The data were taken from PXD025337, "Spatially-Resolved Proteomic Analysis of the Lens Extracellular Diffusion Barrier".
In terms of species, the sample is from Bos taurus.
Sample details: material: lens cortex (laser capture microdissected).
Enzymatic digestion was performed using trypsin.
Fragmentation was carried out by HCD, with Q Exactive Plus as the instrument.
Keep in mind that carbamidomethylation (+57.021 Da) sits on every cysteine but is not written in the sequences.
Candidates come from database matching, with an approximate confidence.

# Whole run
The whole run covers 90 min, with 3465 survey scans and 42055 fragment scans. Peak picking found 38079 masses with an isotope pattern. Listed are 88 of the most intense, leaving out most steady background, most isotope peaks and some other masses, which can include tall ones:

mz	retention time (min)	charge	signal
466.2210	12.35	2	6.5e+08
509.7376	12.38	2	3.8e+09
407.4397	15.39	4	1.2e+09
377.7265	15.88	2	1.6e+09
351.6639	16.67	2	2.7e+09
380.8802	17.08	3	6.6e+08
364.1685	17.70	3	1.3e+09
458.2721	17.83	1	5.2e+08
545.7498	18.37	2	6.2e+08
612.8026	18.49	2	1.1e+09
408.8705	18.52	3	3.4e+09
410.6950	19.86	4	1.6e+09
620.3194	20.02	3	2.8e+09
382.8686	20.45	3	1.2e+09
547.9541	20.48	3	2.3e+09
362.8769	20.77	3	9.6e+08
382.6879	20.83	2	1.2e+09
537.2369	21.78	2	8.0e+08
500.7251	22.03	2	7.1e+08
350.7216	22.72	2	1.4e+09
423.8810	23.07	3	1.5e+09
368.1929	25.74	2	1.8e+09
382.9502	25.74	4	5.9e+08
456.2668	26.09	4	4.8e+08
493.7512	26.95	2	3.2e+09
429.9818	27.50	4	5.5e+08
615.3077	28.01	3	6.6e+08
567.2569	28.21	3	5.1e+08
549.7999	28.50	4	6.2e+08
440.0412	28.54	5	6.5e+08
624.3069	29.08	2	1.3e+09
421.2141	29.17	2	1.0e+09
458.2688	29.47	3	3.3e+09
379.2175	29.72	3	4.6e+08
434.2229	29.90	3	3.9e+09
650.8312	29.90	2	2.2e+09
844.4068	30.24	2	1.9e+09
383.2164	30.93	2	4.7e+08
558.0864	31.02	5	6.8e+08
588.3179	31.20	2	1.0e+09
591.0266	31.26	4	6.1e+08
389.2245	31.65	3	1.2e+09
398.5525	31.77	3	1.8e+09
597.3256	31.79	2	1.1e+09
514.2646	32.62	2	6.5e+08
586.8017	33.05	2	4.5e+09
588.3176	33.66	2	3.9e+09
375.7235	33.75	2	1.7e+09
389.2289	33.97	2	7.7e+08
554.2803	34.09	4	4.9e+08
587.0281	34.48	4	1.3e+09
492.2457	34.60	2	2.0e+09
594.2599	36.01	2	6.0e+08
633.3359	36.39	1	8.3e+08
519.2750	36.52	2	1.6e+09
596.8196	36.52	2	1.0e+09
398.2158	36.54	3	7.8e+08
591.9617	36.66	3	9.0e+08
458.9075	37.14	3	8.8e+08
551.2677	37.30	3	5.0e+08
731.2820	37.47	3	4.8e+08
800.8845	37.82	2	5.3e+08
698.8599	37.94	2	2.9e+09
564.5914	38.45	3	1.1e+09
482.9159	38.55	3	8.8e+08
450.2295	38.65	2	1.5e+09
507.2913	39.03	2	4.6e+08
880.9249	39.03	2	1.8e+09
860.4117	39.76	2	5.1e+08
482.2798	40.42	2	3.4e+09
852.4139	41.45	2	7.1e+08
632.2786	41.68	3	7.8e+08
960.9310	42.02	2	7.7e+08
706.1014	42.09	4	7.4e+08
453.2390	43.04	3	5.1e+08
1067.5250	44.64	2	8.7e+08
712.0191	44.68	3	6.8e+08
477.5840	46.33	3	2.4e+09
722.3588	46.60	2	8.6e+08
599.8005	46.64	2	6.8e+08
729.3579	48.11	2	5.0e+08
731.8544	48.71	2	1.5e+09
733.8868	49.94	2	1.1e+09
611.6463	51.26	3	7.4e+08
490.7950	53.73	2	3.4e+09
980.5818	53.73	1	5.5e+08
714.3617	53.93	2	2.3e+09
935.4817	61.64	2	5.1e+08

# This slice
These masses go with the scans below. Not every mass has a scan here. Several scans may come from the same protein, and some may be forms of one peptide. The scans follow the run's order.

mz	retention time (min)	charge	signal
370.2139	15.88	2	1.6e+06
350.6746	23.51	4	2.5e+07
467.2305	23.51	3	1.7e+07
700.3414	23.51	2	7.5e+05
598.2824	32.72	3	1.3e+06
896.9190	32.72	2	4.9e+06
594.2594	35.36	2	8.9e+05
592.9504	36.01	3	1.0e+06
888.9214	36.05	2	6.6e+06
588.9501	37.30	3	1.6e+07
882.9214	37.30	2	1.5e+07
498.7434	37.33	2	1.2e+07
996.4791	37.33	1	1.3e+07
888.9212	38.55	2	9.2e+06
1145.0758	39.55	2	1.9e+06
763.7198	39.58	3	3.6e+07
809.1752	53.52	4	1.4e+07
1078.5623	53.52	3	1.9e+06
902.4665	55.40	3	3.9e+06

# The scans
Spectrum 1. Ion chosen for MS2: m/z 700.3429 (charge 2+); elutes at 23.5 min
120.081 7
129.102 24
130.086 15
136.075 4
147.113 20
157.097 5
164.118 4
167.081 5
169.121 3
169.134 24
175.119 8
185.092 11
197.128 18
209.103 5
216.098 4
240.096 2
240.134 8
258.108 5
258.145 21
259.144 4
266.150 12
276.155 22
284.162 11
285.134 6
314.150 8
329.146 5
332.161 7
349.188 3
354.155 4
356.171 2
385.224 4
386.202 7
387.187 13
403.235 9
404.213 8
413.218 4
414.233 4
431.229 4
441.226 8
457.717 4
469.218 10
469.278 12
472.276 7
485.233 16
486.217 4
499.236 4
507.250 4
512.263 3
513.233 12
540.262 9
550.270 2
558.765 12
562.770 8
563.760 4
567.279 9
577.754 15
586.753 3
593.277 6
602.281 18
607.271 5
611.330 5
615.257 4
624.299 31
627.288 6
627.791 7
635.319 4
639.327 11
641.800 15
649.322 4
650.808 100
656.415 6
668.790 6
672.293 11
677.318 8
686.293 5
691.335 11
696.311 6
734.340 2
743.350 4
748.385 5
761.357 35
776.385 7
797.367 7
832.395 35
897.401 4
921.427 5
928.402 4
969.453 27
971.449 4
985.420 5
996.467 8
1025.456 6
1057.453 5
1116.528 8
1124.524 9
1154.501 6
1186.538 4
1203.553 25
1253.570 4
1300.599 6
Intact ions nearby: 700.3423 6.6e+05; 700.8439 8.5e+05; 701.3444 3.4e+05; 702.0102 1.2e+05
ID: VPSFHAHGYQEK, probability 99%
Protein: Beta-crystallin B2 (CRYBB2, P02522)
Fragment assignments: 650.808 [y11++]; 832.395 [y7]; 761.357 [y6]; 624.299 [y5]; 969.453 [y8]; 1203.553 [y10]; 169.134 [a2]; 129.102 [y1-H2O]; 276.155 [y2]; 258.145 [y2-H2O]; 147.113 [y1]; 602.281 [y10++]; 197.128 [b2]; 485.233 [y8++]; 641.800 [y11-H2O++]; 130.086 [y1-NH3]; 387.187 [y3-NH3]; 266.150 [b3-H2O]; 558.765 [y9++]; 691.335 [p-H2O++]; 284.162 [b3]; 639.327 [b6]; 185.092 [int. PS]; 469.218 [int. PSFH]; 403.235 [a4]; 1124.524 [b10]; 567.279 [y4]; 1116.528 [y9]; 404.213 [y3]; 677.318 [int. PSFHAH]; 314.150 [int. PSF-H2O]; 562.770 [b10++]; 996.467 [b9]; 776.385 [b7]; 627.791 [b11++ 13C]; 120.081 [immonium F]; 386.202 [y3-H2O]; 332.161 [int. PSF]; 627.288 [b11++]; 593.277 [y10-H2O++]; 1300.599 [y11]; 285.134 [int. FH]; 748.385 [a7]; 209.103 [int. HA]; 611.330 [a6]; 258.108 [int. QE]; 167.081 [int. PS-H2O]; 607.271 [y5-NH3]; 157.097 [int. PS-CO]; 413.218 [b4-H2O]; 136.075 [immonium Y]; 1253.570 [b11]; 431.229 [b4]; 1186.538 [y10-NH3]; 743.350 [y6-H2O]; 356.171 [int. FHA]; 240.096 [int. QE-H2O]

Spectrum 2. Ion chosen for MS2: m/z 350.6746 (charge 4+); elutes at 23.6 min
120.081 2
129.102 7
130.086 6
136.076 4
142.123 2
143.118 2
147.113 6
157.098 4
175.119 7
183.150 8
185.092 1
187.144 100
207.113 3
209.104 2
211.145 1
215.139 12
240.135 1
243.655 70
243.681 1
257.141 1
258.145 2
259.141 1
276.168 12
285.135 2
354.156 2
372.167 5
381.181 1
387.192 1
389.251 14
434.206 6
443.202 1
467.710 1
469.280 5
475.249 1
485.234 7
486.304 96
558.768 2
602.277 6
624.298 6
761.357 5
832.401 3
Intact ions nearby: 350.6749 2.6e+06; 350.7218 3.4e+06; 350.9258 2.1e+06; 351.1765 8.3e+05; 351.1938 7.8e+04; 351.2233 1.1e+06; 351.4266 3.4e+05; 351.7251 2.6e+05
The same neutral mass as scan 1, in a different charge state and at about the same time. Shared peaks include that scan's y1, y5, y6, y7, y8++, y9++ and y10++.
ID: VPSFHAHGYQEK, probability 90%
Protein: Beta-crystallin B2 (CRYBB2, P02522)
Fragment assignments: 485.234 [y8++]; 129.102 [y1-H2O]; 434.206 [y11+++]; 602.277 [y10++]; 147.113 [y1]; 130.086 [y1-NH3]; 624.298 [y5]; 761.357 [y6]; 136.076 [immonium Y]; 832.401 [y7]; 258.145 [y2-H2O]; 558.768 [y9++]; 120.081 [immonium F]; 381.181 [y6++]; 387.192 [y3-NH3]

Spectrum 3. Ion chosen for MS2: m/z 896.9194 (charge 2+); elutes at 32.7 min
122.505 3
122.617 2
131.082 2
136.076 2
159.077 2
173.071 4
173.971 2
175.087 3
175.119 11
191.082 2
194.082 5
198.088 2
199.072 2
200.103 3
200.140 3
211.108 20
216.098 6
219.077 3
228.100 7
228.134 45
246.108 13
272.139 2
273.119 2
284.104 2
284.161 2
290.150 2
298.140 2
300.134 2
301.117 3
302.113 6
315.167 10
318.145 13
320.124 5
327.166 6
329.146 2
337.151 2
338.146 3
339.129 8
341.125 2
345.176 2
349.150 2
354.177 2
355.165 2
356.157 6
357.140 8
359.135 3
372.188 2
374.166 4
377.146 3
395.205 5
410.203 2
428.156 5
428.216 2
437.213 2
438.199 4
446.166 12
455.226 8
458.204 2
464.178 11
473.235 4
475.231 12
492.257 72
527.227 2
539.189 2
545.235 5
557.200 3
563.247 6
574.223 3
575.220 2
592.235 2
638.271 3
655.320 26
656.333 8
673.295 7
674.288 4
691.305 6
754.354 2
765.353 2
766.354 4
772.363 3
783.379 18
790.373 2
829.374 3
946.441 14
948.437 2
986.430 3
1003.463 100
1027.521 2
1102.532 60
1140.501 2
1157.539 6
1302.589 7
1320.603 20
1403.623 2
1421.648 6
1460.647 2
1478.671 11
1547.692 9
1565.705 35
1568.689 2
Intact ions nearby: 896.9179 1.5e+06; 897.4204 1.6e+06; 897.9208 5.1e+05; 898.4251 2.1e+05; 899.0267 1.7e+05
ID: VQSGTW(+31.99)VGYQYPGYR, probability 90%
Protein: Beta-crystallin B2 (CRYBB2, P02522)
Fragment assignments: 1003.463 [y8]; 492.257 [y4]; 1102.532 [y9]; 228.134 [b2]; 1565.705 [y13]; 655.320 [y5]; 211.108 [b2-NH3]; 1320.603 [y10]; 783.379 [y6]; 946.441 [y7]; 318.145 [int. W(+31.99)V]; 246.108 [int. SGT]; 475.231 [y4-NH3]; 175.119 [y1]; 464.178 [int. SGTW(+31.99)]; 1478.671 [y12]; 315.167 [b3]; 1547.692 [y13-H2O]; 455.226 [b5-H2O]; 228.100 [int. SGT-H2O]; 673.295 [b6-H2O]; 302.113 [int. TW(+31.99)-H2O]; 691.305 [b6]; 216.098 [int. QS]; 1421.648 [y11]; 320.124 [int. TW(+31.99)]; 395.205 [y3]; 473.235 [b5]; 766.354 [y6-NH3]; 374.166 [int. QSGT]; 986.430 [y8-NH3]; 772.363 [b7-H2O]; 200.140 [a2]; 377.146 [int. GTW(+31.99)]; 359.135 [int. GTW(+31.99)-H2O]; 354.177 [b4-H2O]; 790.373 [b7]; 136.076 [immonium Y]; 290.150 [int. W(+31.99)V-CO]; 349.150 [int. GYQ]; 355.165 [b4-NH3]; 159.077 [int. GT]; 372.188 [b4]; 131.082 [int. GT-CO]; 198.088 [int. QS-H2O]; 273.119 [int. QSG]; 298.140 [b3-NH3]

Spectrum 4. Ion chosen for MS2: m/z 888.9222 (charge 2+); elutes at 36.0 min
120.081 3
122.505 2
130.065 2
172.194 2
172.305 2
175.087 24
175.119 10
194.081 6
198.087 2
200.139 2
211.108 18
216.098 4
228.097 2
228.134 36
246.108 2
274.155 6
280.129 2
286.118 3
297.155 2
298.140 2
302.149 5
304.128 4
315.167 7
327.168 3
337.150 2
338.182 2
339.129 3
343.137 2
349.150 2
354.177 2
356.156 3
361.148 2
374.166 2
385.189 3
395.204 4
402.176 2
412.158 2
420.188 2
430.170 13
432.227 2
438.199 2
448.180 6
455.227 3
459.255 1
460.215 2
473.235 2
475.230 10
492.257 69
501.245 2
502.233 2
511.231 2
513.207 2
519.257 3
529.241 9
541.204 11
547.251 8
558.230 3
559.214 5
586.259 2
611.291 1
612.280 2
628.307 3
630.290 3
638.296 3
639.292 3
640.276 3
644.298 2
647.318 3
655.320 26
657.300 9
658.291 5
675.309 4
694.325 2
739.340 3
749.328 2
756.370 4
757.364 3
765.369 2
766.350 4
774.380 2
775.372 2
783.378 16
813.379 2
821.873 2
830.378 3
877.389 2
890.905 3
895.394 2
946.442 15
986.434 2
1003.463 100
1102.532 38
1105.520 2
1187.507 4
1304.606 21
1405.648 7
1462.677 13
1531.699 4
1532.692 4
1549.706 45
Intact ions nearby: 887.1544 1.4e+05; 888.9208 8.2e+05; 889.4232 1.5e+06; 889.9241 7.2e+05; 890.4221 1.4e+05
Relative to scan 3, this peptide measures about 15.99 Da lighter. The peaks in common include that scan's y1, y3, y4, y5, y6, y7, y8 and y9. Moved by the same mass: that scan's b6 to 675.309, b7 to 774.380, y10 to 1304.606, y11 to 1405.648, y12 to 1462.677.
ID: VQSGTW(+15.99)VGYQYPGYR, probability 90%
Protein: Beta-crystallin B2 (CRYBB2, P02522)
Fragment assignments: 1003.463 [y8]; 492.257 [y4]; 1549.706 [y13]; 1102.532 [y9]; 228.134 [b2]; 655.320 [y5]; 1304.606 [y10]; 211.108 [b2-NH3]; 783.378 [y6]; 946.442 [y7]; 1462.677 [y12]; 175.119 [y1]; 475.230 [y4-NH3]; 657.300 [b6-H2O]; 1405.648 [y11]; 315.167 [b3]; 274.155 [int. W(+15.99)V-CO]; 448.180 [int. SGTW(+15.99)]; 302.149 [int. W(+15.99)V]; 395.204 [y3]; 675.309 [b6]; 756.370 [b7-H2O]; 1532.692 [y13-NH3]; 766.350 [y6-NH3]; 304.128 [int. TW(+15.99)]; 1531.699 [y13-H2O]; 216.098 [int. QS]; 286.118 [int. TW(+15.99)-H2O]; 830.378 [y14-H2O++]; 455.227 [b5-H2O]; 647.318 [a6]; 638.296 [y5-NH3]; 246.108 [int. SGT]; 361.148 [int. GTW(+15.99)]; 774.380 [b7]; 374.166 [int. QSGT]; 200.139 [a2]; 502.233 [y8++]; 986.434 [y8-NH3]; 460.215 [int. GTW(+15.99)V]; 228.097 [int. SGT-H2O]; 354.177 [b4-H2O]; 297.155 [b3-H2O]; 338.182 [y2]; 298.140 [b3-NH3]; 349.150 [int. GYQ]; 644.298 [y10-NH3++]; 473.235 [b5]; 198.087 [int. QS-H2O]; 694.325 [y11-H2O++]

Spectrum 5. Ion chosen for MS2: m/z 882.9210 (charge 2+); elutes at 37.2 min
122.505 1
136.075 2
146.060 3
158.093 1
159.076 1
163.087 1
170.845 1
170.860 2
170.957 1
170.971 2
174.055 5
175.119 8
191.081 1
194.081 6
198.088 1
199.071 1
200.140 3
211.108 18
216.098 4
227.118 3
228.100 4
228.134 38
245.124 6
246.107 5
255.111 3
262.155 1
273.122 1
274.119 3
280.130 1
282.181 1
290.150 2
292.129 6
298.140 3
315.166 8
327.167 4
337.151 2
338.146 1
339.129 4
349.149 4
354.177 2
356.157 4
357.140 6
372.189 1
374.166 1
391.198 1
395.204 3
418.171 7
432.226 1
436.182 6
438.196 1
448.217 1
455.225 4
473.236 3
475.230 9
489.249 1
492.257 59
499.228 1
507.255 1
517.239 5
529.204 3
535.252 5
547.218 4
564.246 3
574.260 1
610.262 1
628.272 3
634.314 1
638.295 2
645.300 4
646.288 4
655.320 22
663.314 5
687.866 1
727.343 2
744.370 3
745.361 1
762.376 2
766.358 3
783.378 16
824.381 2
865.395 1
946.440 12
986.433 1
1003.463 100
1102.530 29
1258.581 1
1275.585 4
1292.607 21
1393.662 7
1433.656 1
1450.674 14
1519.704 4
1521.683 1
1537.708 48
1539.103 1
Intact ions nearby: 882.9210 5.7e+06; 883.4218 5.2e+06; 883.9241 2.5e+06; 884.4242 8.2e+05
Against scan 4, this peptide measures about 12.00 Da lighter. Shared peaks include scan 4's y1, y3, y4, y5, y6, y7, y8 and y9. Moved by the same mass: that scan's b6 to 663.314, b7 to 762.376, y10 to 1292.607, y11 to 1393.662, y12 to 1450.674.
ID: VQSGTW(+3.99)VGYQYPGYR, probability 90%
Protein: Beta-crystallin B2 (CRYBB2, P02522)
Fragment assignments: 1003.463 [y8]; 492.257 [y4]; 1537.708 [y13]; 228.134 [b2]; 1102.530 [y9]; 655.320 [y5]; 1292.607 [y10]; 211.108 [b2-NH3]; 783.378 [y6]; 1450.674 [y12]; 946.440 [y7]; 475.230 [y4-NH3]; 175.119 [y1]; 315.166 [b3]; 1393.662 [y11]; 292.129 [int. TW(+3.99)]; 436.182 [int. SGTW(+3.99)]; 663.314 [b6]; 246.107 [int. SGT]; 1275.585 [y10-NH3]; 216.098 [int. QS]; 228.100 [int. SGT-H2O]; 349.149 [int. GTW(+3.99)]; 455.225 [b5-H2O]; 645.300 [b6-H2O]; 1519.704 [y13-H2O]; 646.288 [b6-NH3]; 395.204 [y3]; 255.111 [int. QSG-H2O]; 473.236 [b5]; 298.140 [b3-NH3]; 200.140 [a2]; 766.358 [y6-NH3]; 274.119 [int. TW(+3.99)-H2O]; 744.370 [b7-H2O]; 824.381 [y14-H2O++]; 290.150 [int. W(+3.99)V]; 354.177 [b4-H2O]; 762.376 [b7]; 638.295 [y5-NH3]; 136.075 [immonium Y]; 1433.656 [y12-NH3]; 262.155 [int. W(+3.99)V-CO]; 374.166 [int. QSGT]; 986.433 [y8-NH3]; 448.217 [int. GTW(+3.99)V]; 372.189 [b4]; 159.076 [int. GT]; 391.198 [int. TW(+3.99)V]; 198.088 [int. QS-H2O]; 273.122 [int. QSG]; 158.093 [y1-NH3]

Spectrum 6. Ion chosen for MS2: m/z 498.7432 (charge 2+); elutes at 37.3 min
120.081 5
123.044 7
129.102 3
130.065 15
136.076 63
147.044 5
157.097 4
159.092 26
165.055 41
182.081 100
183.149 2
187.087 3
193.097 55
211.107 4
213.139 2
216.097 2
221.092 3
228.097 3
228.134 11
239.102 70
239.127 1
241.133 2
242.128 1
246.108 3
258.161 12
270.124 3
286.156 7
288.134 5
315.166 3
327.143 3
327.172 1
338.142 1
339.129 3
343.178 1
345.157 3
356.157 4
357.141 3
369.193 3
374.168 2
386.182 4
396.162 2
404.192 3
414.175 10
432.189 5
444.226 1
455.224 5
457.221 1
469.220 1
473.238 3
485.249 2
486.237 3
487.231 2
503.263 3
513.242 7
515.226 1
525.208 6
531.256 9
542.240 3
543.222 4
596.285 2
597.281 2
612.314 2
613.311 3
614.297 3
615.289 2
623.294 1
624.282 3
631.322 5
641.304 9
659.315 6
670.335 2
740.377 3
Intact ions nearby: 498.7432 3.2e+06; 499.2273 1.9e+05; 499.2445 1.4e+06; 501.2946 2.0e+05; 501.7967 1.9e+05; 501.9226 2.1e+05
Against scan 5, the neutral mass is about 768.36 Da lighter. Shared peaks include that scan's b2, b3 and b5.
ID: VQSGTWVGY, probability 99%
Protein: Beta-crystallin B2 (CRYBB2, P02522)
Fragment assignments: 182.081 [y1]; 239.102 [y2]; 136.076 [immonium Y]; 159.092 [immonium W]; 258.161 [int. WV-CO]; 228.134 [b2]; 641.304 [b6-H2O]; 286.156 [int. WV]; 659.315 [b6]; 455.224 [b5-H2O]; 288.134 [int. TW]; 432.189 [int. SGTW]; 631.322 [a6]; 157.097 [int. VG]; 211.107 [b2-NH3]; 246.108 [int. SGT]; 221.092 [y2-H2O]; 129.102 [int. VG-CO]; 228.097 [int. SGT-H2O]; 740.377 [b7-H2O]; 473.238 [b5]; 270.124 [int. TW-H2O]; 315.166 [b3]; 327.143 [int. GTW-H2O]; 345.157 [int. GTW]; 216.097 [int. QS]; 374.168 [int. QSGT]; 343.178 [int. WVG]; 444.226 [int. GTWV]

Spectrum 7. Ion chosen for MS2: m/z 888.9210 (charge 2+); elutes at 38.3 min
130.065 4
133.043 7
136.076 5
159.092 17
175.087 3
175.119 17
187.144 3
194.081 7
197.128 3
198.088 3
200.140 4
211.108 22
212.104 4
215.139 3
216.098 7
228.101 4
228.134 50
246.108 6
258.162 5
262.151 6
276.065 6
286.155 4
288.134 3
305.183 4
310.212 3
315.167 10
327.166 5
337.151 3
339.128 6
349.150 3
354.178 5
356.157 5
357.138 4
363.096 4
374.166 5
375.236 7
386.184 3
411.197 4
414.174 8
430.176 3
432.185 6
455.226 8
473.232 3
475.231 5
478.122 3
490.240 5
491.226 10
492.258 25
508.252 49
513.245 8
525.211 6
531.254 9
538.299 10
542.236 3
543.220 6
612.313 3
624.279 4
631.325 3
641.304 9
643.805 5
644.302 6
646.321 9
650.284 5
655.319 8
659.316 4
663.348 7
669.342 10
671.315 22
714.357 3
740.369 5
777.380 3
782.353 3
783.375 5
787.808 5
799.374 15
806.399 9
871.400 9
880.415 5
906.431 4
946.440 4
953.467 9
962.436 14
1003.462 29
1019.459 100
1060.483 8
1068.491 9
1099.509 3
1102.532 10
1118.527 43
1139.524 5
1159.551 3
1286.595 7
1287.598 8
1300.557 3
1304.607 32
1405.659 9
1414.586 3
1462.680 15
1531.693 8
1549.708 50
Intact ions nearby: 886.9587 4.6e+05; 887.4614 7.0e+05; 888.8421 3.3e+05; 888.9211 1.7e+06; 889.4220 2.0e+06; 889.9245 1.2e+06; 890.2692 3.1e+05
ID: VQSGTWVGYQYP(+15.99)GYR, probability 40%; alternatively another sequence or form, probability 60%
Protein: Beta-crystallin B2 (CRYBB2, P02522), if the peptide is right
Fragment assignments: 1019.459 [y8]; 1549.708 [y13]; 228.134 [b2]; 508.252 [y4]; 1118.527 [y9]; 1304.607 [y10]; 211.108 [b2-NH3]; 671.315 [y5]; 175.119 [y1]; 159.092 [immonium W]; 799.374 [y6]; 1462.680 [y12]; 962.436 [y7]; 315.167 [b3]; 491.226 [y4-NH3]; 1405.659 [y11]; 641.304 [b6-H2O]; 1531.693 [y13-H2O]; 455.226 [b5-H2O]; 216.098 [int. QS]; 246.108 [int. SGT]; 432.185 [int. SGTW]; 490.240 [y4-H2O]; 880.415 [p-NH3++]; 354.178 [b4-H2O]; 374.166 [int. QSGT]; 136.076 [immonium Y]; 740.369 [b7-H2O]; 258.162 [int. WV-CO]; 286.155 [int. WV]; 659.316 [b6]; 200.140 [a2]; 473.232 [b5]; 288.134 [int. TW]; 782.353 [y6-NH3]; 198.088 [int. QS-H2O]; 349.150 [int. GYQ]

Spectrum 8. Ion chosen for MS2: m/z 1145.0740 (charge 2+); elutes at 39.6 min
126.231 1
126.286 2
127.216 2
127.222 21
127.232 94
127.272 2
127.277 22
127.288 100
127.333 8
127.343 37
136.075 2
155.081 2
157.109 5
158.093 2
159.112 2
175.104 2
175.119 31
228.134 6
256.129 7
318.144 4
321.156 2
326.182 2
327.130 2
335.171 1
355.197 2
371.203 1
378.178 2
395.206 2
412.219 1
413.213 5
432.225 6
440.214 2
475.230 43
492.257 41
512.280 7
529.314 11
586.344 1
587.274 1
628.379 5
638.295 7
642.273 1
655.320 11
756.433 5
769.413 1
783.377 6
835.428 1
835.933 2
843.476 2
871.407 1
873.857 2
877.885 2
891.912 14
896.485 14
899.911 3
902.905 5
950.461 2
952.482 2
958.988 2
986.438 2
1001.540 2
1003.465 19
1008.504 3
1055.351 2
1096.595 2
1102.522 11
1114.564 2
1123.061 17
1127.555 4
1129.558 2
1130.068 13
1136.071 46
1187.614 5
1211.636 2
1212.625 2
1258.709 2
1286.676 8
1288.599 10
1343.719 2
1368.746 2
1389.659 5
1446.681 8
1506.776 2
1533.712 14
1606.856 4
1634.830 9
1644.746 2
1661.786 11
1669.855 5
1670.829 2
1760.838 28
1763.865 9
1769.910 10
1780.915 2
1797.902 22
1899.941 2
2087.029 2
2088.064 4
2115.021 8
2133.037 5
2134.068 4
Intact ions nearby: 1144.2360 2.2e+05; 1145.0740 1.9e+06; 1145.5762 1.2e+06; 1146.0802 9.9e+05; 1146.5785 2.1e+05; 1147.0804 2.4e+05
Compared with scan 3, the neutral mass is about 496.31 Da heavier. The peaks in common include that scan's y1, y3, y4, y5, y6, y8 and y9. Shifted by that mass: that scan's b6 to 1187.614 (b11 here), b7 to 1286.676 (b12 here).
ID: VSSVRVQSGTWVGYQYPGYR, probability 99%
Protein: Beta-crystallin B2 (CRYBB2, P02522)
Fragment assignments: 1136.071 [p-H2O++]; 475.230 [y4-NH3]; 492.257 [y4]; 175.119 [y1]; 1760.838 [y15]; 1797.902 [b16]; 1003.465 [y8]; 1533.712 [y13]; 1102.522 [y9]; 655.320 [y5]; 1661.786 [y14]; 529.314 [b5]; 1288.599 [y10]; 1634.830 [b15]; 1446.681 [y12]; 2115.021 [b19]; 1286.676 [b12]; 512.280 [b5-NH3]; 638.295 [y5-NH3]; 256.129 [b3-H2O]; 228.134 [int. VQ]; 783.377 [y6]; 1389.659 [y11]; 756.433 [b7]; 1187.614 [b11]; 628.379 [b6]; 157.109 [y1-H2O]; 318.144 [int. YPG]; 1008.504 [y17++]; 1506.776 [b14]; 136.075 [immonium Y]; 1343.719 [b13]; 2087.029 [a19]; 843.476 [b8]; 1644.746 [y14-NH3]; 1001.540 [b10]; 155.081 [int. PG]; 321.156 [y2-NH3]; 158.093 [y1-NH3]; 1899.941 [y16-NH3]; 395.206 [y3]; 950.461 [y16-NH3++]; 355.197 [b4-H2O]; 159.112 [a2]; 958.988 [y16++]; 986.438 [y8-NH3]; 378.178 [y3-NH3]

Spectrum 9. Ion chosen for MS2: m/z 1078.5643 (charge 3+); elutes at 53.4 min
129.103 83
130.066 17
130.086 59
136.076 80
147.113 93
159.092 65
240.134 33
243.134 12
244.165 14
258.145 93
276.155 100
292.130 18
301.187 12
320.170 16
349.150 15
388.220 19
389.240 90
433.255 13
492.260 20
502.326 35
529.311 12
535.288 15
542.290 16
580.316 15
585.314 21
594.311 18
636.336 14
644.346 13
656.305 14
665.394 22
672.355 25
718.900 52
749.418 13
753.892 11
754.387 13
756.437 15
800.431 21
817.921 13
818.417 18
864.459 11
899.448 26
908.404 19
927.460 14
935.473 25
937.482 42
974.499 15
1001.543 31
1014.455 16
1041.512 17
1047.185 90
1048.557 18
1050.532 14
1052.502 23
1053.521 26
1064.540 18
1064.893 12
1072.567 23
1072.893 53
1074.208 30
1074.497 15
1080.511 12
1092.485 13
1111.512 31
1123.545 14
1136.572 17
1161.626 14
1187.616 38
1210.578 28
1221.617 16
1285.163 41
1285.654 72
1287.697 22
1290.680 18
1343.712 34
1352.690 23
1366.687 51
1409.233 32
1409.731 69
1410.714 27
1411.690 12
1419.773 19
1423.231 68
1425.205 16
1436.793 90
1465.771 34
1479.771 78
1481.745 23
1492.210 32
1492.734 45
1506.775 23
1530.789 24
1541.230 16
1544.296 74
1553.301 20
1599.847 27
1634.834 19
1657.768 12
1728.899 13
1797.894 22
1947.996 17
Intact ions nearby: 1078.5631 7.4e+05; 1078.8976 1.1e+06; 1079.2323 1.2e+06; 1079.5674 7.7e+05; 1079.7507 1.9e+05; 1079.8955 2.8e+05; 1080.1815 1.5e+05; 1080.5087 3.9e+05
Relative to scan 8, the neutral mass is about 944.54 Da heavier. The peaks in common include scan 8's b5, b7, b10, b11, b13, b14, b15 and b16. Moved by the same mass: that scan's y4 to 1436.793 (y12 here), y5 to 1599.847 (y13 here), y8 to 1947.996 (y16 here).
ID: VSSVRVQSGTWVGYQYPGYRGLQYLLEK, probability 99%
Protein: Beta-crystallin B2 (CRYBB2, P02522)
Fragment assignments: 276.155 [y2]; 147.113 [y1]; 258.145 [y2-H2O]; 389.240 [y3]; 1436.793 [y12]; 129.103 [y1-H2O]; 136.076 [immonium Y]; 1479.771 [b26++]; 1544.296 [b27++]; 1285.654 [b23++ 13C]; 1423.231 [b25++]; 159.092 [immonium W]; 130.086 [y1-NH3]; 1072.893 [p-NH3+++]; 718.900 [y12++]; 1366.687 [b24++]; 937.482 [y15-NH3++]; 1285.163 [b23++]; 1187.616 [b11]; 502.326 [y4]; 1343.712 [b13]; 1001.543 [b10]; 1599.847 [y13]; 899.448 [b16++]; 672.355 [b13++]; 1072.567 [p-H2O+++]; 1506.775 [b14]; 665.394 [y5]; 1797.894 [b16]; 585.314 [b11-H2O++]; 800.431 [y13++]; 1419.773 [y12-NH3]; 388.220 [y6-H2O++]; 1634.834 [b15]; 818.417 [b15++ 13C]; 292.130 [int. YQ]; 594.311 [b11++]; 130.066 [y2-NH3++]; 1947.996 [y16]; 320.170 [int. YR]; 756.437 [b7]; 974.499 [y16++]; 349.150 [int. GYQ]; 754.387 [b14++ 13C]; 817.921 [b15++]; 243.134 [int. LE]; 529.311 [b5]; 753.892 [b14++]; 864.459 [y14++]

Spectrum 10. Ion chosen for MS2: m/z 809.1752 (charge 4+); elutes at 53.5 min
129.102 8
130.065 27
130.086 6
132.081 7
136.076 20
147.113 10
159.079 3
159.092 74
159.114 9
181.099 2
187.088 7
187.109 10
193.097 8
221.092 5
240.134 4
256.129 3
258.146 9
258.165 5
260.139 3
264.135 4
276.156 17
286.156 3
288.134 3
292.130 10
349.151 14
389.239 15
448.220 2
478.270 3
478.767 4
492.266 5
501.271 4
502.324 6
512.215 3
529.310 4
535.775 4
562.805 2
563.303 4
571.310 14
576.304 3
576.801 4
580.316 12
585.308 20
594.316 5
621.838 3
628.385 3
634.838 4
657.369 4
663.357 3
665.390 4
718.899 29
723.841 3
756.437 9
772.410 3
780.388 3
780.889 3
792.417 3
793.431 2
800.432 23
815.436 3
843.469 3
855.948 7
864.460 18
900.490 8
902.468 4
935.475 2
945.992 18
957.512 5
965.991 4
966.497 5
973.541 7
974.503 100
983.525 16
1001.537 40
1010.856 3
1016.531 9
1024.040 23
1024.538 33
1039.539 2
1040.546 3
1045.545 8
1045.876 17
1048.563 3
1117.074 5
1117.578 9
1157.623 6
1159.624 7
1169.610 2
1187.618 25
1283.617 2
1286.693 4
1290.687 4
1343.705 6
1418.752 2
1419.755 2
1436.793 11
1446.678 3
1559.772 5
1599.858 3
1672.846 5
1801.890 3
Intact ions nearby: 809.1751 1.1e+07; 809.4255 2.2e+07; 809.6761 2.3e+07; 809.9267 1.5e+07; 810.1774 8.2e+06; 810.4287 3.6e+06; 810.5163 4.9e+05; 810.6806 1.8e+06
The same neutral mass as scan 9, at another charge and at about the same time. Shared peaks include scan 9's y4, y5, y12, y12++, y13, y13++, y14++ and y16++.
ID: VSSVRVQSGTWVGYQYPGYRGLQYLLEK, probability 99%
Protein: Beta-crystallin B2 (CRYBB2, P02522)
Fragment assignments: 974.503 [y16++]; 159.092 [immonium W]; 1001.537 [b10]; 1024.538 [y17++ 13C]; 718.899 [y12++]; 1187.618 [b11]; 1024.040 [y17++]; 800.432 [y13++]; 585.308 [b11-H2O++]; 136.076 [immonium Y]; 945.992 [y15++]; 864.460 [y14++]; 276.156 [y2]; 1045.876 [y27+++ 13C]; 983.525 [b10-H2O]; 389.239 [y3]; 349.151 [int. GYQ]; 1436.793 [y12]; 187.109 [b2]; 292.130 [int. YQ]; 147.113 [y1]; 1016.531 [y26+++]; 756.437 [b7]; 258.146 [y2-H2O]; 159.114 [a2]; 1117.578 [y18++ 13C]; 193.097 [int. GY-CO]; 129.102 [y1-H2O]; 1045.545 [y27+++]; 900.490 [b9]; 855.948 [y14-NH3++]; 1159.624 [a11]; 973.541 [a10]; 130.086 [y1-NH3]; 502.324 [y4]; 1343.705 [b13]; 492.266 [b10-H2O++]; 966.497 [y16-NH3++ 13C]; 594.316 [b11++]; 221.092 [int. GY]; 1117.074 [y18++]; 902.468 [y23+++]; 264.135 [int. YQ-CO]; 529.310 [b5]; 665.390 [y5]; 634.838 [b12-H2O++]; 965.991 [y16-NH3++]; 1286.693 [b12]; 501.271 [b10++]; 843.469 [b8]; 512.215 [int. GYQY]; 256.129 [b3-H2O]; 663.357 [b13-H2O++]; 286.156 [int. WV]; 288.134 [int. TW]; 260.139 [int. TW-CO]; 1599.858 [y13]; 628.385 [b6]; 1169.610 [b11-H2O]; 1419.755 [y12-NH3]; 448.220 [int. VGYQ]

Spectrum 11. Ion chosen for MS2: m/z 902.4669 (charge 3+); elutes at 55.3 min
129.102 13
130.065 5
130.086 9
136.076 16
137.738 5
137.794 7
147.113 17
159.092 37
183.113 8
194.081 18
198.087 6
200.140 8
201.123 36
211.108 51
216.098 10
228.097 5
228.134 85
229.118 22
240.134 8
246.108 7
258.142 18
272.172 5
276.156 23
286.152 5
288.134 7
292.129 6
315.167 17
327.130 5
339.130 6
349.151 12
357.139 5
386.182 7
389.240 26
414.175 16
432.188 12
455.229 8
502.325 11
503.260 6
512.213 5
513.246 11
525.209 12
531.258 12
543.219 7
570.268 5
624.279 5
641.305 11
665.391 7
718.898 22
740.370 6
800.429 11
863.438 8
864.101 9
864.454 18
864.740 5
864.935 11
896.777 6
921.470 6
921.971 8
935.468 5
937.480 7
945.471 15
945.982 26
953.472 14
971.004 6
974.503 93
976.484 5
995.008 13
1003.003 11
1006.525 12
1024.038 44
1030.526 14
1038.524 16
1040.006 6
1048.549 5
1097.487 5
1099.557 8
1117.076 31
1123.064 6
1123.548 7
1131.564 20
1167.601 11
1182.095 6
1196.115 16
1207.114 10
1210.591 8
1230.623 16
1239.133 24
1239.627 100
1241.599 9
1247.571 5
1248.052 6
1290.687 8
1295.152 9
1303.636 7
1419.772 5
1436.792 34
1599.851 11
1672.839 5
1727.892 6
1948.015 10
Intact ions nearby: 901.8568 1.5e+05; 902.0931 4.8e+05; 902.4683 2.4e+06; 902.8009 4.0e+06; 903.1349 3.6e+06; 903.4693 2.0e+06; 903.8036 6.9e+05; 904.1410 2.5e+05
Against scan 9, the neutral mass is about 528.29 Da lighter. The peaks in common include that scan's y5, y12, y12++, y13, y13++, y14++, y16 and y16++.
ID: VQSGTWVGYQYPGYRGLQYLLEK, probability 99%
Protein: Beta-crystallin B2 (CRYBB2, P02522)
Fragment assignments: 1239.627 [y21++]; 974.503 [y16++]; 228.134 [b2]; 211.108 [b2-NH3]; 1024.038 [y17++]; 159.092 [immonium W]; 1436.792 [y12]; 1117.076 [y18++]; 389.240 [y3]; 945.982 [y15++]; 276.156 [y2]; 718.898 [y12++]; 258.142 [y2-H2O]; 864.454 [y14++]; 147.113 [y1]; 315.167 [b3]; 136.076 [immonium Y]; 1230.623 [y21-H2O++]; 1196.115 [y20++]; 129.102 [y1-H2O]; 432.188 [int. SGTW]; 349.151 [int. GYQ]; 800.429 [y13++]; 502.325 [y4]; 1599.851 [y13]; 1167.601 [y19++]; 641.305 [b6-H2O]; 1948.015 [y16]; 216.098 [int. QS]; 1207.114 [b21-NH3++]; 1295.152 [y22-NH3++]; 130.086 [y1-NH3]; 200.140 [a2]; 455.229 [b5-H2O]; 665.391 [y5]; 288.134 [int. TW]; 937.480 [y15-NH3++]; 246.108 [int. SGT]; 292.129 [int. YQ]; 198.087 [int. QS-H2O]; 740.370 [b7-H2O]; 228.097 [int. SGT-H2O]; 1419.772 [y12-NH3]; 512.213 [int. GYQY]

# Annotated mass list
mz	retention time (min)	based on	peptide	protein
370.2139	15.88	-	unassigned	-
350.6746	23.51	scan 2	VPSFHAHGYQEK	CRYBB2
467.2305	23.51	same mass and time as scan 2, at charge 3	VPSFHAHGYQEK	CRYBB2
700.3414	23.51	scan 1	VPSFHAHGYQEK	CRYBB2
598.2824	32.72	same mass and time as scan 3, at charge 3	VQSGTW(+31.99)VGYQYPGYR	CRYBB2
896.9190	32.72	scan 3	VQSGTW(+31.99)VGYQYPGYR	CRYBB2
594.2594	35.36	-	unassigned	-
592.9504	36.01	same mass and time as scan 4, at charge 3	VQSGTW(+15.99)VGYQYPGYR	CRYBB2
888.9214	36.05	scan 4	VQSGTW(+15.99)VGYQYPGYR	CRYBB2
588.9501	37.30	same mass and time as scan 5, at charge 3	VQSGTW(+3.99)VGYQYPGYR	CRYBB2
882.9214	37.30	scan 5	VQSGTW(+3.99)VGYQYPGYR	CRYBB2
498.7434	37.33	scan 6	VQSGTWVGY	CRYBB2
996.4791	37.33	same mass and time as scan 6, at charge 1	VQSGTWVGY	CRYBB2
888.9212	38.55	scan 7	VQSGTWVGYQYP(+15.99)GYR (only a guess)	CRYBB2, if the peptide is right
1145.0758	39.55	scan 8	VSSVRVQSGTWVGYQYPGYR	CRYBB2
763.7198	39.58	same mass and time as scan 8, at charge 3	VSSVRVQSGTWVGYQYPGYR	CRYBB2
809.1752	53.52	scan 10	VSSVRVQSGTWVGYQYPGYRGLQYLLEK	CRYBB2
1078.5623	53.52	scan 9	VSSVRVQSGTWVGYQYPGYRGLQYLLEK	CRYBB2
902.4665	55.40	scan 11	VQSGTWVGYQYPGYRGLQYLLEK	CRYBB2

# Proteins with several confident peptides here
- Scans 1, 2, 3, 4, 5, 6, 8, 9, 10 and 11: 6 peptides of Beta-crystallin B2 (CRYBB2, P02522). These scans cover residues 129-168 of its 205 residues. Scan 7 may belong here too.